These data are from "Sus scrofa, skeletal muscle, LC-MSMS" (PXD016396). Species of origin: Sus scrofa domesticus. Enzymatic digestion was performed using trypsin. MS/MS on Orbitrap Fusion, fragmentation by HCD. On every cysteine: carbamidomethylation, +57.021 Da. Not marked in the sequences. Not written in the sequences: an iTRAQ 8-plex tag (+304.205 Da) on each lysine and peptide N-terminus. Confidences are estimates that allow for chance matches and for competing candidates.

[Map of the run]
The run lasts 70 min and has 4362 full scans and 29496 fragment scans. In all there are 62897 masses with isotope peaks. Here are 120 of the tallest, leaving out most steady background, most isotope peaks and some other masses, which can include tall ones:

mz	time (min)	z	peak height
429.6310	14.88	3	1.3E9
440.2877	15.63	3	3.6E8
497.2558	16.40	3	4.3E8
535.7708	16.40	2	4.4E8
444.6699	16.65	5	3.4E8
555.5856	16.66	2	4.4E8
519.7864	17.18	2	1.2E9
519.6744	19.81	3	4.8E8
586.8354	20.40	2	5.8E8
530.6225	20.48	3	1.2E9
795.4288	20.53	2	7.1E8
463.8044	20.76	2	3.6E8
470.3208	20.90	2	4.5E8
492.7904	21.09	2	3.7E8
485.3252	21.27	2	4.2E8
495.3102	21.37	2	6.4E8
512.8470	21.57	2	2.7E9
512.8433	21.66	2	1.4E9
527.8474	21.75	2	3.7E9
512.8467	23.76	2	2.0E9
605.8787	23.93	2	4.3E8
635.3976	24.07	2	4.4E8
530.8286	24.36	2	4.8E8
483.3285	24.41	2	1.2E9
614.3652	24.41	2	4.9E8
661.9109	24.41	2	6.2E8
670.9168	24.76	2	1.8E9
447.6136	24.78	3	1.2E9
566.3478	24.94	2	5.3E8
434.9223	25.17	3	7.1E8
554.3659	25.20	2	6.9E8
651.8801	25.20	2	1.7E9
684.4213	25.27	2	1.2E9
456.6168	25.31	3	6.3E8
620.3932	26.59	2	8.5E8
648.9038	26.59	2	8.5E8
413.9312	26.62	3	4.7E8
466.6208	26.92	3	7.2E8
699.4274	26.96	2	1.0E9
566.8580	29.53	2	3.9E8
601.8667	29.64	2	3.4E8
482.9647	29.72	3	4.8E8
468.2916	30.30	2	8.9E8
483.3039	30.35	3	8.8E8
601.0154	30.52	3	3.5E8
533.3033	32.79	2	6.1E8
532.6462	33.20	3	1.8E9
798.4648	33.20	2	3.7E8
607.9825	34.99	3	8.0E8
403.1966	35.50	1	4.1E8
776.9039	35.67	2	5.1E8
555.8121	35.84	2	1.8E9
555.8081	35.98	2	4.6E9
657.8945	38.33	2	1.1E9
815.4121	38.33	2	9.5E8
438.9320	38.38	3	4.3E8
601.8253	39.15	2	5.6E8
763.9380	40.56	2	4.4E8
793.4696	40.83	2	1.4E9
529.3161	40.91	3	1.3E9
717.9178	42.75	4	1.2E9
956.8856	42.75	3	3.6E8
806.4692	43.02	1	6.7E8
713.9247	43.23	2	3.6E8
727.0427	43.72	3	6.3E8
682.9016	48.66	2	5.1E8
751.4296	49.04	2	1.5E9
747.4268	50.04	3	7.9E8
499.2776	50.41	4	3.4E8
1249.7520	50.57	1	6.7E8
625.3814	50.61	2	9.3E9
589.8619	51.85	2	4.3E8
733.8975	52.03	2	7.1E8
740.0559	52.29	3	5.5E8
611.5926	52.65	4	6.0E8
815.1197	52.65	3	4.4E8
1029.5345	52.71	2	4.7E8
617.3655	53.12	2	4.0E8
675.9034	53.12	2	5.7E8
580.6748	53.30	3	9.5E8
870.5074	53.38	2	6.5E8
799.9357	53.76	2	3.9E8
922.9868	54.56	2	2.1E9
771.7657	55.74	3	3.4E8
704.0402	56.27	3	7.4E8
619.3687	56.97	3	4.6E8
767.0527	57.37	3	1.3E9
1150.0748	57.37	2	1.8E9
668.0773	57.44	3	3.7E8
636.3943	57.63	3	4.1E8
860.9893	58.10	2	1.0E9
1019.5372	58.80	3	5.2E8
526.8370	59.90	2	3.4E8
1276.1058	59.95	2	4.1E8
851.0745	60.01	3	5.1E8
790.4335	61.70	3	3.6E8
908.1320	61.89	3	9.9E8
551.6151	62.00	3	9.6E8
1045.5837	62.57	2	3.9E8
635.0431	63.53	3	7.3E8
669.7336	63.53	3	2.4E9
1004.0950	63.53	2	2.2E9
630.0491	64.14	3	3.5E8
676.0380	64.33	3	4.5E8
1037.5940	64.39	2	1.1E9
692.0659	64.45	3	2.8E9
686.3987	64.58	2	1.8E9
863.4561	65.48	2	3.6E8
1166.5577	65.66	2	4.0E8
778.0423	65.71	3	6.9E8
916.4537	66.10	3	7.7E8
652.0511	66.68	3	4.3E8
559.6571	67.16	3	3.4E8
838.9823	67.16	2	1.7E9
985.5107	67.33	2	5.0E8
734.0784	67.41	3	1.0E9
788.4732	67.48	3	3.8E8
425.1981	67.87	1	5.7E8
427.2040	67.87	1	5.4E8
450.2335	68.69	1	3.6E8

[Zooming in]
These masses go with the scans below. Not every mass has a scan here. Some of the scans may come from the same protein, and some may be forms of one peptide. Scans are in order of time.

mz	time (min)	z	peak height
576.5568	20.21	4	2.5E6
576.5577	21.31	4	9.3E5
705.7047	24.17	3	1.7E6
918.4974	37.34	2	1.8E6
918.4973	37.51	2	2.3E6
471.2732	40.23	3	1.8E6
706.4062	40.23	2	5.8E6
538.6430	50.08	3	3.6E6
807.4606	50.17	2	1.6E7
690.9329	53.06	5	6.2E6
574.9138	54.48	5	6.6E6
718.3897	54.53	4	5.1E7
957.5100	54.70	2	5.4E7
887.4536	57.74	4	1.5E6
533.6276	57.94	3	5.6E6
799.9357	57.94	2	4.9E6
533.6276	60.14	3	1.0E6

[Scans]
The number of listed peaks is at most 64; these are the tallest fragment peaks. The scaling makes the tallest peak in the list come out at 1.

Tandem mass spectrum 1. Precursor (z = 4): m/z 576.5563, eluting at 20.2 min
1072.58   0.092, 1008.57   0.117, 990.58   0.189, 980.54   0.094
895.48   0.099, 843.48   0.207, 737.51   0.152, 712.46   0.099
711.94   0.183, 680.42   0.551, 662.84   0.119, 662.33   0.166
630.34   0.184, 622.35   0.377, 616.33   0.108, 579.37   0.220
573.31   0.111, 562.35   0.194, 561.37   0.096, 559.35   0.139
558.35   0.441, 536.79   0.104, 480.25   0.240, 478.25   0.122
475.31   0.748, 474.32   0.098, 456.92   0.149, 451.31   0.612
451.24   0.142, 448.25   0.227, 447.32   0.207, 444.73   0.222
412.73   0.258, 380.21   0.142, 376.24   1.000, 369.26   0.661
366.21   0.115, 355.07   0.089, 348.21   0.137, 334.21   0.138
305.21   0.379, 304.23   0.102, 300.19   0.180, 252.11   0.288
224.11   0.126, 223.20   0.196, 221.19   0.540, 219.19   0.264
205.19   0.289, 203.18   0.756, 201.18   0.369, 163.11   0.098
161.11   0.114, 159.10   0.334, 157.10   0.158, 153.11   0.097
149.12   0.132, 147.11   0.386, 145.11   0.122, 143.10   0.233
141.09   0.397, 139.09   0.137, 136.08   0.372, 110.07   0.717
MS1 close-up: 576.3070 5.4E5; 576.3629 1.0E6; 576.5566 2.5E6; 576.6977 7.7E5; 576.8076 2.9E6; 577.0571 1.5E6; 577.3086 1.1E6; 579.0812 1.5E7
Top candidate: AVM(+15.99)HEALHNHYTQK
Confidence: firm
Peak identities:
ion	m/z
y1	451.31
y2	579.37
y3	680.42
y4	843.48
y5	980.54
y7^2	616.33
b1	376.24
b2	475.31
b3	622.35
b4^2	380.21
b5^2	444.73
b6^2	480.25
b7	1072.58
b7^2	536.79
b9^2	662.33
y2-H2O	561.37
y2-NH3	562.35
b3-CH4SO	558.35
b6-CH4SO	895.48
b7-CH4SO	1008.57
a2	447.32
Imm-H	110.07
Imm-Y	136.08

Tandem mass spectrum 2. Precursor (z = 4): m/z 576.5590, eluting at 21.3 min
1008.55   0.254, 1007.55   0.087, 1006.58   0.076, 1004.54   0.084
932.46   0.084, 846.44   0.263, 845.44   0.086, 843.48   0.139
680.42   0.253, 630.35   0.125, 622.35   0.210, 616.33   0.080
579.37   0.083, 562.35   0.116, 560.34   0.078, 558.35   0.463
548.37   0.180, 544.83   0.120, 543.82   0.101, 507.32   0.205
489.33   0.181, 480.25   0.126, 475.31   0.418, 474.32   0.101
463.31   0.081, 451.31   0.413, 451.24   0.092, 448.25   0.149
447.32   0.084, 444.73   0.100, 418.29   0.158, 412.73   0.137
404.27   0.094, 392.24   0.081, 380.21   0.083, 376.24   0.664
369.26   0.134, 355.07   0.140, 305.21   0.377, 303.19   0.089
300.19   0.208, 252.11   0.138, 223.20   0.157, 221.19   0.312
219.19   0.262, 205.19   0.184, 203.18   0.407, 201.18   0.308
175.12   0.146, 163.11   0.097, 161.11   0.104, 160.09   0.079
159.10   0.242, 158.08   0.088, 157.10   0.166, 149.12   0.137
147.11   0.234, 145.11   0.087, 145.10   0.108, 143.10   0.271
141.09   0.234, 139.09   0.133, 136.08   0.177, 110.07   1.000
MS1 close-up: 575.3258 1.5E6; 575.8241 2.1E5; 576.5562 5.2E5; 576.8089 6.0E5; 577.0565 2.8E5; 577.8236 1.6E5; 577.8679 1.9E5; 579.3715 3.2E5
The same precursor as scan 1. Recurring here: scan 1's b4^2, b5^2, b6^2, y1, y2, y3, y4 and y7^2.
Top candidate: AVM(+15.99)HEALHNHYTQK
Confidence: firm
Peak identities:
ion	m/z
y1	451.31
y2	579.37
y3	680.42
y4	843.48
y7^2	616.33
b1	376.24
b2	475.31
b3	622.35
b4^2	380.21
b5^2	444.73
b6^2	480.25
y2-NH3	562.35
b3-CH4SO	558.35
a2	447.32
Imm-H	110.07
Imm-Y	136.08
whole tag	305.21

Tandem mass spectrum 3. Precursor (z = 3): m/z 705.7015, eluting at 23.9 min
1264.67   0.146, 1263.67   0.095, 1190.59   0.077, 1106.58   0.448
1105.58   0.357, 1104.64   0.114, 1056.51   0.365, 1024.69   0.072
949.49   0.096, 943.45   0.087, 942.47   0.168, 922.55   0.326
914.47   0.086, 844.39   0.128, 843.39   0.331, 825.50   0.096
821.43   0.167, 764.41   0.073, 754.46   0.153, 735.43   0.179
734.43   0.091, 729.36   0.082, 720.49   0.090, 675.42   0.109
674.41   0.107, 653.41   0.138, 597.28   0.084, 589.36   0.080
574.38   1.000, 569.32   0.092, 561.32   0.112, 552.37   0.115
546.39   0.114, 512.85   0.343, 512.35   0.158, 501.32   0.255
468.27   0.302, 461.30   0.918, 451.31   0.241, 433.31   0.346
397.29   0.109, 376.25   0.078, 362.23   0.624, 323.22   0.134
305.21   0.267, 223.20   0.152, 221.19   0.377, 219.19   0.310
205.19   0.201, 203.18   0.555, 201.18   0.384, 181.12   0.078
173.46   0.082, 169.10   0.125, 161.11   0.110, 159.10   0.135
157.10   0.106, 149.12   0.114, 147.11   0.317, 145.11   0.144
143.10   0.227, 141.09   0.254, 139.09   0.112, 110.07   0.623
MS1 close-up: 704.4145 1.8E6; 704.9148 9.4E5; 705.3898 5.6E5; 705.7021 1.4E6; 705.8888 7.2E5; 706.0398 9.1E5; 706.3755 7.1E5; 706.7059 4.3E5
Top candidate: YTCNVNHPATTTK
Confidence: firm
Peak identities:
ion	m/z
y1	451.31
y2	552.37
y3	653.41
y4	754.46
y5	825.50
y6	922.55
b1	468.27
b2	569.32
b3	729.36
b4	843.39
b5	942.47
b6	1056.51
b7^2	597.28
y1-H2O	433.31
a5	914.47
Imm-H	110.07

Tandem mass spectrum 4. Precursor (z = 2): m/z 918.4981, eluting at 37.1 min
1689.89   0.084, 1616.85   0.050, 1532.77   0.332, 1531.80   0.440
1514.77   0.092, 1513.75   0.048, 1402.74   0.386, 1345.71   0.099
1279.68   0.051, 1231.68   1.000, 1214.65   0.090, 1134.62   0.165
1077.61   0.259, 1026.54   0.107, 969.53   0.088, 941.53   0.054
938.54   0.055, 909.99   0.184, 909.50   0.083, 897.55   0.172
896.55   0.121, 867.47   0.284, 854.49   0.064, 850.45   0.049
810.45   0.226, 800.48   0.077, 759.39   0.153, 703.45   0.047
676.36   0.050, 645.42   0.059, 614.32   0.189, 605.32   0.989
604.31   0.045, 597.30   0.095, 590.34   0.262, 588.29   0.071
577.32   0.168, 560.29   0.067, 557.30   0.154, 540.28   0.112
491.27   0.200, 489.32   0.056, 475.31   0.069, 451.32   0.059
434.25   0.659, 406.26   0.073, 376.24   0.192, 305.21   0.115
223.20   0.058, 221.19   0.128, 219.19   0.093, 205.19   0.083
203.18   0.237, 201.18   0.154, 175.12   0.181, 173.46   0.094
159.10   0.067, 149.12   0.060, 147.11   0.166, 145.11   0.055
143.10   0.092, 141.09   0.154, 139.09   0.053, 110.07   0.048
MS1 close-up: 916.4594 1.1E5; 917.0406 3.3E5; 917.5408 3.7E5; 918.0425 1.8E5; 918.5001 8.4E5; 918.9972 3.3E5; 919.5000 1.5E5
Top candidate: EGNPGPLGPVGP(+15.99)P(+15.99)GVR
Confidence: fair
Peak identities:
ion	m/z
y1	175.12
y5	557.30
y6	614.32
y8	810.45
y9	867.47
y11	1077.61
y12	1134.62
y13	1231.68
y14	1345.71
y15	1402.74
b1	434.25
b2	491.27
b3	605.32
b5	759.39
b7	969.53
b8	1026.54
b11	1279.68
y5-NH3	540.28
y6-NH3	597.30
y9-NH3	850.45
y13-NH3	1214.65
b3-NH3	588.29
a1	406.26
a3	577.32
a7	941.53
p-H2O^2	909.50
p-NH3^2	909.99
whole tag	305.21

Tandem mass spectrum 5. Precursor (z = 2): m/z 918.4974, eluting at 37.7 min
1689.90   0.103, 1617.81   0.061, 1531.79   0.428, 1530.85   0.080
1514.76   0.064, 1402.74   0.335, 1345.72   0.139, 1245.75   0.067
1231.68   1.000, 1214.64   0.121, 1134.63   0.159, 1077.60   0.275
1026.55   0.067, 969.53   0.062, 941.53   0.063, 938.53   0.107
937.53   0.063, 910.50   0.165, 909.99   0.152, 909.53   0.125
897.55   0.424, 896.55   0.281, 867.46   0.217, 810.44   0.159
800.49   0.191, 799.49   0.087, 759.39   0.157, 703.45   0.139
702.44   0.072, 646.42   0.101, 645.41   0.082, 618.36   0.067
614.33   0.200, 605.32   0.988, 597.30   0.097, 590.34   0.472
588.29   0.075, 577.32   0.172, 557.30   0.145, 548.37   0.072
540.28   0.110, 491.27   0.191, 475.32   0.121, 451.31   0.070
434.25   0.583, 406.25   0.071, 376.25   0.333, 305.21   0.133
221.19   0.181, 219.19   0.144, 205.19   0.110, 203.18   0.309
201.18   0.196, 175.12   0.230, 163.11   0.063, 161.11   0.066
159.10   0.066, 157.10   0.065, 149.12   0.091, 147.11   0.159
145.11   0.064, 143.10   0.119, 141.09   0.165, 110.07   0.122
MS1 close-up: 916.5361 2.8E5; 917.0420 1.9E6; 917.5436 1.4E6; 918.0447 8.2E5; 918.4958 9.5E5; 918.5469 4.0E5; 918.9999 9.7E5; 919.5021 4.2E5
Top candidate: EGNPGPLGPVGP(+15.99)P(+15.99)GVR
Confidence: fair
Peak identities:
ion	m/z
y1	175.12
y5	557.30
y6	614.33
y8	810.44
y9	867.46
y11	1077.60
y12	1134.63
y13	1231.68
y14	1345.72
y15	1402.74
b1	434.25
b2	491.27
b3	605.32
b5	759.39
b7	969.53
b8	1026.55
y5-NH3	540.28
y6-NH3	597.30
y13-NH3	1214.64
b3-NH3	588.29
a1	406.25
a3	577.32
a7	941.53
p-NH3^2	909.99
internal VG	157.10

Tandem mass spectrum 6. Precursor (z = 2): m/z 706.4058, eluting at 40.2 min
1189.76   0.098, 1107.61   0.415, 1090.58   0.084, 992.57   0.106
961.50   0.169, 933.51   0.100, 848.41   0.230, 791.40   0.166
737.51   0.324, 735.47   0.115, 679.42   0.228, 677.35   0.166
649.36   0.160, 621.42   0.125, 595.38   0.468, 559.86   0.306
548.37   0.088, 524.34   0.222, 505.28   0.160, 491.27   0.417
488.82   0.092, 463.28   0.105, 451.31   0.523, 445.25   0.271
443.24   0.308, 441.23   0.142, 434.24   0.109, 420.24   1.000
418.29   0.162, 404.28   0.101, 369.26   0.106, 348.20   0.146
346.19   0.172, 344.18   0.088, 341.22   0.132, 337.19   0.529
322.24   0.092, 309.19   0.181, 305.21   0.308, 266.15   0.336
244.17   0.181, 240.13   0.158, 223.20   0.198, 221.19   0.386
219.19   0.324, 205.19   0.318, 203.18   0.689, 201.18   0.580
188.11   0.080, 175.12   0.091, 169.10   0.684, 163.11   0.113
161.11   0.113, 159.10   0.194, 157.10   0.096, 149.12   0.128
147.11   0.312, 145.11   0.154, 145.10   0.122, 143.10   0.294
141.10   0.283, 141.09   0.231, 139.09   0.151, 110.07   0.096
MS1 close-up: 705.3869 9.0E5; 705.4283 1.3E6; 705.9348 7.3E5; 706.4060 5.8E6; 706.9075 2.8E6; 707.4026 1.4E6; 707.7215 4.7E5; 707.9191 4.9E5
Top candidate: DAWNGLK
Confidence: firm
Peak identities:
ion	m/z
y1	451.31
y3	621.42
y4	735.47
y6	992.57
b1	420.24
b2	491.27
b3	677.35
b4	791.40
b5	848.41
b6	961.50
a2	463.28
a3	649.36
a6	933.51

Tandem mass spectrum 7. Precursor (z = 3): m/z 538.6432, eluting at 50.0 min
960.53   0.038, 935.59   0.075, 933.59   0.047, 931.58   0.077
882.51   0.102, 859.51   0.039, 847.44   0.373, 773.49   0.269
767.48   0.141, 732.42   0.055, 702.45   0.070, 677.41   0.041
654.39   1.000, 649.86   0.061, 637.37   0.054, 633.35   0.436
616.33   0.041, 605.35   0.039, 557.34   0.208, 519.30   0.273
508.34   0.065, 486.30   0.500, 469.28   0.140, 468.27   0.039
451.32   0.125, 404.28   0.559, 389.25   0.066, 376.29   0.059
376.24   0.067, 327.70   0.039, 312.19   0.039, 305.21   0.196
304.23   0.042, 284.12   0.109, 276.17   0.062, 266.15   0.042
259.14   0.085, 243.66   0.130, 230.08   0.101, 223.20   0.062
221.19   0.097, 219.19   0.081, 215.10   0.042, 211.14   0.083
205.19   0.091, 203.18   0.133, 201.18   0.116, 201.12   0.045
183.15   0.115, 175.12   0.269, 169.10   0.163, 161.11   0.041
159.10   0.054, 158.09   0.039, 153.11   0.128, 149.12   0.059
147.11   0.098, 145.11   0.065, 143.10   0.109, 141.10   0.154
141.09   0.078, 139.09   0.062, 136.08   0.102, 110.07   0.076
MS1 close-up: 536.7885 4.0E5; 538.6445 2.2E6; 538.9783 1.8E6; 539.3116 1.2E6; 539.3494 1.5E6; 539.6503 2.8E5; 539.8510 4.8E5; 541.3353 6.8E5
Top candidate: VN(+0.98)NVDLPAPITR
Confidence: good
Peak identities:
ion	m/z
y1	175.12
y2	276.17
y3	389.25
y4	486.30
y4^2	243.66
y5	557.34
y6	654.39
y6^2	327.70
y7	767.48
y8	882.51
b1	404.28
b2	519.30
b3	633.35
b4	732.42
b5	847.44
b6	960.53
y1-NH3	158.09
y2-NH3	259.14
y4-NH3	469.28
y6-NH3	637.37
b3-NH3	616.33
a1	376.29
a3	605.35
internal PA-CO	141.10
internal PA	169.10
internal LP-CO	183.15
internal LP	211.14
internal VD	215.10
internal N(+0.98)N	230.08
internal PAP	266.15
internal PIT	312.19

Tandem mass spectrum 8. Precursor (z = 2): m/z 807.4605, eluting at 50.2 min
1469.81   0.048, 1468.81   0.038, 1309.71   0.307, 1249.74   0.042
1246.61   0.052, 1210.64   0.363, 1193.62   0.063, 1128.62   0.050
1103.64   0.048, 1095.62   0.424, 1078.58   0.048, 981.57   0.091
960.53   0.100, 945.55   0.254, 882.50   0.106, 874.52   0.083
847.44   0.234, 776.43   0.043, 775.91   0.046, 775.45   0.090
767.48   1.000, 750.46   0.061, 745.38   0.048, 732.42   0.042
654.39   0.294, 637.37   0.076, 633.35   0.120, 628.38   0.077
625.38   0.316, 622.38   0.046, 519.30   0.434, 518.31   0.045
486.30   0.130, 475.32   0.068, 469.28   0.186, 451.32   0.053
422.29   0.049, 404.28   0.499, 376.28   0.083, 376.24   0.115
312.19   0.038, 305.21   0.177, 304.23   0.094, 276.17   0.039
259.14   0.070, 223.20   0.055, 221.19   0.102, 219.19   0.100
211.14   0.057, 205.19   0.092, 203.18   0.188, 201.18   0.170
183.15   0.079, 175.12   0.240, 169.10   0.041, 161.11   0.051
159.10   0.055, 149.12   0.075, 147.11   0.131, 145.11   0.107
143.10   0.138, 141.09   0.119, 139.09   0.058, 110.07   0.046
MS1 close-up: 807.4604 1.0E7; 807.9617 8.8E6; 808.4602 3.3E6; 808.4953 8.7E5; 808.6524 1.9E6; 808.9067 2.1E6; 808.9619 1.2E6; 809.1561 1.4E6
Same neutral mass as scan 7, in a different charge state and at about the same time. Shared peaks include scan 7's b5, b6, y1, y2, y4, y6, y7 and y8.
Top candidate: VN(+0.98)NVDLPAPITR
Confidence: firm
Peak identities:
ion	m/z
y1	175.12
y2	276.17
y4	486.30
y6	654.39
y7	767.48
y8	882.50
y9	981.57
y10	1095.62
y11	1210.64
b1	404.28
b2	519.30
b3	633.35
b4	732.42
b5	847.44
b6	960.53
b8	1128.62
y2-NH3	259.14
y4-NH3	469.28
y6-NH3	637.37
y7-NH3	750.46
y10-NH3	1078.58
y11-NH3	1193.62
a1	376.28
internal PA	169.10
internal LP-CO	183.15
internal LP	211.14
internal PIT	312.19

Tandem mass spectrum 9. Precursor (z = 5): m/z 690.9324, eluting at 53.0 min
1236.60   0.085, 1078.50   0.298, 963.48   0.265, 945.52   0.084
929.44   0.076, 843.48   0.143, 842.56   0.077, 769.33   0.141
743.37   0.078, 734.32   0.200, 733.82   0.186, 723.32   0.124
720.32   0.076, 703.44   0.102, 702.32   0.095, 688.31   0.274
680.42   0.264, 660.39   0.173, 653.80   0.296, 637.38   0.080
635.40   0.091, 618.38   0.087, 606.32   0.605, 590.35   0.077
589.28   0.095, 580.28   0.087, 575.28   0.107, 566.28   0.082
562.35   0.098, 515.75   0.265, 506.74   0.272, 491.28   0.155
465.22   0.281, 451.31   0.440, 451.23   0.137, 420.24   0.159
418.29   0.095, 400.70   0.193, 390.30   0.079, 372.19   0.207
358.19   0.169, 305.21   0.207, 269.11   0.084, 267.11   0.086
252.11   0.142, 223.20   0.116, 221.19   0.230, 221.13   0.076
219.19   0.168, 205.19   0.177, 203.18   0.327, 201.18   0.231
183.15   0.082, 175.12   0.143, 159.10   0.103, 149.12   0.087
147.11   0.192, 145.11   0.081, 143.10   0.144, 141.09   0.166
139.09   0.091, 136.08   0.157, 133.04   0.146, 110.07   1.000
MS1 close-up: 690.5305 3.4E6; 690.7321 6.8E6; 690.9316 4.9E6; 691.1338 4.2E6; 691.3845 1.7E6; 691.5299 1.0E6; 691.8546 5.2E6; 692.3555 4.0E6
Top candidate: WDHGETFECAVMHEALHNHYTQK as its M+2 isotope
Confidence: good
Next best: WDHGETFECAVMHEALHN(+0.98)HYTQK as its M+1 isotope (speculative)
Peak identities under the best match:
ion	m/z
y1	451.31
y3	680.42
y4	843.48
b1	491.28
b2	606.32
b3	743.37
b3^2	372.19
b4^2	400.70
b5	929.44
b5^2	465.22
b6^2	515.75
b7^2	589.28
b8^2	653.80
b9^2	733.82
b10^2	769.33
y2-NH3	562.35
b6-H2O^2	506.74
b7-H2O^2	580.28
internal HN	252.11
internal HE	267.11
internal MH	269.11
internal HEAL	451.23
Imm-H	110.07
Imm-C(cam)	133.04
Imm-Y	136.08
b9^2 iso1	734.32

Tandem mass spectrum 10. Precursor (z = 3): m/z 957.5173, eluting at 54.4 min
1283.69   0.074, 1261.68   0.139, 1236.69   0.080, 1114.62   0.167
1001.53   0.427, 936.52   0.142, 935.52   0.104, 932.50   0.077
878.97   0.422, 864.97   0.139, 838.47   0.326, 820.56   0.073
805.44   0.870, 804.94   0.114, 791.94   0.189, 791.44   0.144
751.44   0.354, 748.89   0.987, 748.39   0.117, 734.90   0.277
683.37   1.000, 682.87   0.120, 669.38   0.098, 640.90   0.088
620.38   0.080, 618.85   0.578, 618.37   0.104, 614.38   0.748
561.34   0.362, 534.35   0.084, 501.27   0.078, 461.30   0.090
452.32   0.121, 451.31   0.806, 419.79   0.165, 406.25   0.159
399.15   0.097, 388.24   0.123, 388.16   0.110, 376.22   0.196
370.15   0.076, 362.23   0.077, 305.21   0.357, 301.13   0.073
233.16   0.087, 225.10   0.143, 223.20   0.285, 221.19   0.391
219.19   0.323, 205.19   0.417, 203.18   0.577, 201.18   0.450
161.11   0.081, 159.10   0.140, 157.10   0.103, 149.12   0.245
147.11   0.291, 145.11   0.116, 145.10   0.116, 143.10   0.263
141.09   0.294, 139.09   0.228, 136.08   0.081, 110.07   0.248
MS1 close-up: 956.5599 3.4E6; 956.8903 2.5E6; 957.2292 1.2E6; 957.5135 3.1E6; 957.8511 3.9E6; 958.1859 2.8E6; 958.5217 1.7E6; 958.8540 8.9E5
Top candidate: TKPADDEMLFIYSHYK
Confidence: firm
Peak identities:
ion	m/z
y1	451.31
y2	614.38
y3	751.44
y3^2	376.22
y4	838.47
y5	1001.53
y5^2	501.27
y6	1114.62
y7	1261.68
b1	406.25
b5^2	561.34
b6	1236.69
b6^2	618.85
b7^2	683.37
b8^2	748.89
b9^2	805.44
b10^2	878.97
b11^2	935.52
internal SH	225.10
internal HY	301.13
internal YSH-H2O	370.15
internal YSH	388.16
internal PADD	399.15
Imm-H	110.07
Imm-Y	136.08

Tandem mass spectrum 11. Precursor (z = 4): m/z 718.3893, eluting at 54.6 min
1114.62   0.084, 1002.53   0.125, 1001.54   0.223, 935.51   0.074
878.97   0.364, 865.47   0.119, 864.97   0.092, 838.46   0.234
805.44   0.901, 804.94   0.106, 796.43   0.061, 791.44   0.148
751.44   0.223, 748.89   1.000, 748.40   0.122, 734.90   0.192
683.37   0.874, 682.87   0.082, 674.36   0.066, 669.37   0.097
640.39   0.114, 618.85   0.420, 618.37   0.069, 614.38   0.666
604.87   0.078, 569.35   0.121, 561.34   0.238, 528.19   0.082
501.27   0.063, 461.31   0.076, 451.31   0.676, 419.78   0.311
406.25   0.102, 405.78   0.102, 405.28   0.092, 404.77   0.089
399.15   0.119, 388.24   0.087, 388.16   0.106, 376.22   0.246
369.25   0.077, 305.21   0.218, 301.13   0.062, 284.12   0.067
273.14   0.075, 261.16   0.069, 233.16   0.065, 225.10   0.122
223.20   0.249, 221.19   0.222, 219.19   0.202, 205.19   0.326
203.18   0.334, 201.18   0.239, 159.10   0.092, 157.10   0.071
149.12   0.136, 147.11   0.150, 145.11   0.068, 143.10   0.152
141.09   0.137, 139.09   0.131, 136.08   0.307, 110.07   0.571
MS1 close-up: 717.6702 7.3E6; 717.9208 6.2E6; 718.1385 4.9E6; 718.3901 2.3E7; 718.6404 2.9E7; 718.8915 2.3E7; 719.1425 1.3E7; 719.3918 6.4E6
The same neutral mass as scan 10, at another charge and at about the same time. Recurring here: that scan's y1, y2, y3, y3^2, y4, y5, y5^2 and y6.
Top candidate: TKPADDEMLFIYSHYK
Confidence: firm
Peak identities:
ion	m/z
y1	451.31
y2	614.38
y3	751.44
y3^2	376.22
y4	838.46
y5	1001.54
y5^2	501.27
y6	1114.62
b2^2	419.78
b5^2	561.34
b6^2	618.85
b7^2	683.37
b8^2	748.89
b9^2	805.44
b10^2	878.97
b11^2	935.51
b7-H2O^2	674.36
b9-H2O^2	796.43
internal SH	225.10
internal LF-CO	233.16
internal LF	261.16
internal PAD	284.12
internal HY	301.13
internal YSH	388.16
internal PADDE	528.19
Imm-H	110.07
Imm-Y	136.08

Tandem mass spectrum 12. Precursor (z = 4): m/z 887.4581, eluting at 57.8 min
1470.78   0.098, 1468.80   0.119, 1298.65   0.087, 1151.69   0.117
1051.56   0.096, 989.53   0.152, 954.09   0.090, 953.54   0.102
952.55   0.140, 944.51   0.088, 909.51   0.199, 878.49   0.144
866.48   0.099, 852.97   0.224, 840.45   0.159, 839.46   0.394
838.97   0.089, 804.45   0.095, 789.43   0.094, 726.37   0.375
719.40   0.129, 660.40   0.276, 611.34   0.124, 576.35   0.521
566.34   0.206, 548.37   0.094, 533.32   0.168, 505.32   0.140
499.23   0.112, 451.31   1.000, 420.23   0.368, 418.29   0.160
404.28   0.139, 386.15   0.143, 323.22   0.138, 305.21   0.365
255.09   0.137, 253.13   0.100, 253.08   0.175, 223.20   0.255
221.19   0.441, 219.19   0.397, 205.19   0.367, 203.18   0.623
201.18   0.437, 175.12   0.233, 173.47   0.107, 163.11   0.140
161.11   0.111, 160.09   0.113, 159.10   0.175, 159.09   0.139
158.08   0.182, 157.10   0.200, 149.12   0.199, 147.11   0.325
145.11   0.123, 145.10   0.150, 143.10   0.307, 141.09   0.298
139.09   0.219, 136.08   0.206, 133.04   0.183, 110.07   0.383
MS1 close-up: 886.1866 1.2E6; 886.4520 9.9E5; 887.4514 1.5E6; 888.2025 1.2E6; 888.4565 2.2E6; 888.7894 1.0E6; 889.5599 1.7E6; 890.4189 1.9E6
Top candidate: DIWKPAPCQICVCDNGAILCDK as its M+1 isotope
Confidence: fair
Next best: DIWKPAPCQICVCDN(+0.98)GAILCDK (speculative)
Peak identities under the best match:
ion	m/z
y1	451.31
y2	566.34
y3	726.37
y4	839.46
y5	952.55
b1	420.23
b2	533.32
b3	719.40
b4	1151.69
b4^2	576.35
b6^2	660.40
b9^2	852.97
b10^2	909.51
b11^2	989.53
a2	505.32
internal PCQ	386.15
internal PCQI	499.23
Imm-C(cam)	133.04
Imm-W	159.09

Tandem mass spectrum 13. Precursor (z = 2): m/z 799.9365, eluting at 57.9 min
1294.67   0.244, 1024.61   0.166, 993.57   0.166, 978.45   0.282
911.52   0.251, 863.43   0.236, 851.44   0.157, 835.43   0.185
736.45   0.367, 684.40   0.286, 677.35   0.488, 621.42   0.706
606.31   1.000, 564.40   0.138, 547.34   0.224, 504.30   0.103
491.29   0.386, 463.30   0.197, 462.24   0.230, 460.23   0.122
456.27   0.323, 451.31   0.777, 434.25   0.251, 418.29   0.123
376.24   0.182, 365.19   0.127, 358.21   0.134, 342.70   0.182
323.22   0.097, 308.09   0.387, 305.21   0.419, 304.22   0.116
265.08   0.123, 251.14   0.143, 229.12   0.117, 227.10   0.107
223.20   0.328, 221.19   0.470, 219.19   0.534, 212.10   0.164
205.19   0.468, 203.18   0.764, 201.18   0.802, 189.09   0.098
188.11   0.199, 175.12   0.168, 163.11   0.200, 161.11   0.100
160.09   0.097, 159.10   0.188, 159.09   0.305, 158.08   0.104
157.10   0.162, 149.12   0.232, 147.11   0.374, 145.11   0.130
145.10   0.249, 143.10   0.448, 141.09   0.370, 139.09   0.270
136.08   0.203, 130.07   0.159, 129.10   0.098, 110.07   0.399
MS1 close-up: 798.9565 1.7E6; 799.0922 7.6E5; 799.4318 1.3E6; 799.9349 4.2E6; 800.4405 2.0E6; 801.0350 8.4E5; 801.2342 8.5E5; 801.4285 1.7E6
Compared with scan 6, this peptide measures about 187.06 Da heavier. Shared peaks include scan 6's y1 and y3. Moved by the same mass: that scan's b4 to 978.45 (b5 here).
Top candidate: WDAWN(+0.98)GLK
Confidence: firm
Peak identities:
ion	m/z
y1	451.31
y2	564.40
y3	621.42
y4	736.45
y6	993.57
b1	491.29
b2	606.31
b3	677.35
b4	863.43
b5	978.45
a1	463.30
a4	835.43
Imm-W	159.09

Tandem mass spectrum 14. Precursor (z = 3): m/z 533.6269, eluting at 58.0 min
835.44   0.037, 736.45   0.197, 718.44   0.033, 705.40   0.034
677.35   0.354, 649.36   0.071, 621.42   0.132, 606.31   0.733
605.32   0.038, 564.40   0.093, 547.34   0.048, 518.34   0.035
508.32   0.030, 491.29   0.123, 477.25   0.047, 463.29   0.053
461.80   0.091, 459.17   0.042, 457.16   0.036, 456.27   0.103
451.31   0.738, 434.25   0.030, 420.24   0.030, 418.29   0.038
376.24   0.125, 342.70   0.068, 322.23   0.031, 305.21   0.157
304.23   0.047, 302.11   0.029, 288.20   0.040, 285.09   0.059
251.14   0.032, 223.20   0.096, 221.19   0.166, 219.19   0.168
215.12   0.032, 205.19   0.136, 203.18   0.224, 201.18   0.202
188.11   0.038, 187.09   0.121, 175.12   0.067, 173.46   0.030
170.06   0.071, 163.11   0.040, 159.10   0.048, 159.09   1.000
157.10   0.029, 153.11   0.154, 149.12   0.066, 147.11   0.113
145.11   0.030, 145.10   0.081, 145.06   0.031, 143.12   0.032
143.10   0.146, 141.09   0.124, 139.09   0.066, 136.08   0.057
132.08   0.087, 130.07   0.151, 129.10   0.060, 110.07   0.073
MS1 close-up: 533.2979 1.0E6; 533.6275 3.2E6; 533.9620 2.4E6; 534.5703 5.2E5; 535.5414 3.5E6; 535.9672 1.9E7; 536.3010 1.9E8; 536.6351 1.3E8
Same neutral mass as scan 13, at another charge and at about the same time. Recurring here: scan 13's b1, b2, b3, y1, y2, y3 and y4.
Top candidate: WDAWN(+0.98)GLK
Confidence: firm
Peak identities:
ion	m/z
y1	451.31
y2	564.40
y3	621.42
y4	736.45
b1	491.29
b2	606.31
b3	677.35
y4-H2O	718.44
a1	463.29
a3	649.36
Imm-W	159.09

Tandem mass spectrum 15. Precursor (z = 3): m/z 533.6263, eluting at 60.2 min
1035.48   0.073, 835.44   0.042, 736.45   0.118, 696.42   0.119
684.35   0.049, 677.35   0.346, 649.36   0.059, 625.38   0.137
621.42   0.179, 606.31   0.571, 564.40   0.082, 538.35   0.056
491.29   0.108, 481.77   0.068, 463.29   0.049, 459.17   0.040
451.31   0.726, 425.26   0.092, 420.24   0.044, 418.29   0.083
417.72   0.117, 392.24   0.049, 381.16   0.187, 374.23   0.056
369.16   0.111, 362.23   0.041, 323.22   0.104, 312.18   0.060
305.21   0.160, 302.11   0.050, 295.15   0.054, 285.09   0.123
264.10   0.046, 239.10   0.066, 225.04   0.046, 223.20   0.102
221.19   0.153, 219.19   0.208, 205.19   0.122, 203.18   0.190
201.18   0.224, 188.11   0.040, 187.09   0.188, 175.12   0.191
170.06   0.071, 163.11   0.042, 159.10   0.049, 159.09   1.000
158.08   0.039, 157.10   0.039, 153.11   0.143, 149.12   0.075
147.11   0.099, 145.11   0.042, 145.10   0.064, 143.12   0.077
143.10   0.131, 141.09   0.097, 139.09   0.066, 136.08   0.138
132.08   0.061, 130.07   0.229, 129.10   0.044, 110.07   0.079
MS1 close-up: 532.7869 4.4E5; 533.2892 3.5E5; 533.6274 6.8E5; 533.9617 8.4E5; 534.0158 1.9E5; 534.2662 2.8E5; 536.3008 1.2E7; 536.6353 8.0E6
The same neutral mass as scan 13, in a different charge state, but 2 min later. Recurring here: that scan's b1, b2, b3, y1, y2, y3 and y4.
Top candidate: WDAWN(+0.98)GLK
Confidence: firm
Peak identities:
ion	m/z
y1	451.31
y2	564.40
y3	621.42
y4	736.45
b1	491.29
b2	606.31
b3	677.35
b6	1035.48
a1	463.29
a3	649.36
Imm-W	159.09

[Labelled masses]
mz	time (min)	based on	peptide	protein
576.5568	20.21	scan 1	AVM(+15.99)HEALHNHYTQK	IGHG
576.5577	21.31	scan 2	AVM(+15.99)HEALHNHYTQK	IGHG
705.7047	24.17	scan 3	YTCNVNHPATTTK	IGHG
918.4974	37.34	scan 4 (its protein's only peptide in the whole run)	EGNPGPLGPVGP(+15.99)P(+15.99)GVR (uncertain)	COL5A2, if the peptide is right (rests on one peptide)
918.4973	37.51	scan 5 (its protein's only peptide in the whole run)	EGNPGPLGPVGP(+15.99)P(+15.99)GVR (uncertain)	COL5A2, if the peptide is right (rests on one peptide)
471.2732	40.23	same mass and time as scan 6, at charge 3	DAWNGLK	DBI
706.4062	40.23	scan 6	DAWNGLK	DBI
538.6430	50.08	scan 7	VN(+0.98)NVDLPAPITR	IGHG
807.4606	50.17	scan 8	VN(+0.98)NVDLPAPITR	IGHG
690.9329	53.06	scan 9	WDHGETFECAVMHEALHNHYTQK as its M+2 isotope	IGHG
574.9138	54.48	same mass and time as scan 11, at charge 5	TKPADDEMLFIYSHYK	DBI
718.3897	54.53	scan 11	TKPADDEMLFIYSHYK	DBI
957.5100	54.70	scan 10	TKPADDEMLFIYSHYK	DBI
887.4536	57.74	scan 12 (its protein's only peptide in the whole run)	DIWKPAPCQICVCDNGAILCDK as its M+1 isotope (uncertain)	COL5A2 (rests on one peptide)
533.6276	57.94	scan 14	WDAWN(+0.98)GLK	DBI
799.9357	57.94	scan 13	WDAWN(+0.98)GLK	DBI
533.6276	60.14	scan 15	WDAWN(+0.98)GLK	DBI

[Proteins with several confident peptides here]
- Scans 1, 2, 3, 7, 8 and 9: 4 peptides of IgG heavy chain (IGHG, L8B149). These scans cover residues 227-239, 348-359 and 444-466 of its 474 residues.
- Scans 6, 10, 11, 13, 14 and 15: 3 peptides of Acyl-CoA-binding protein (DBI, P12026). These scans cover residues 18-33 and 56-63 of its 87 residues.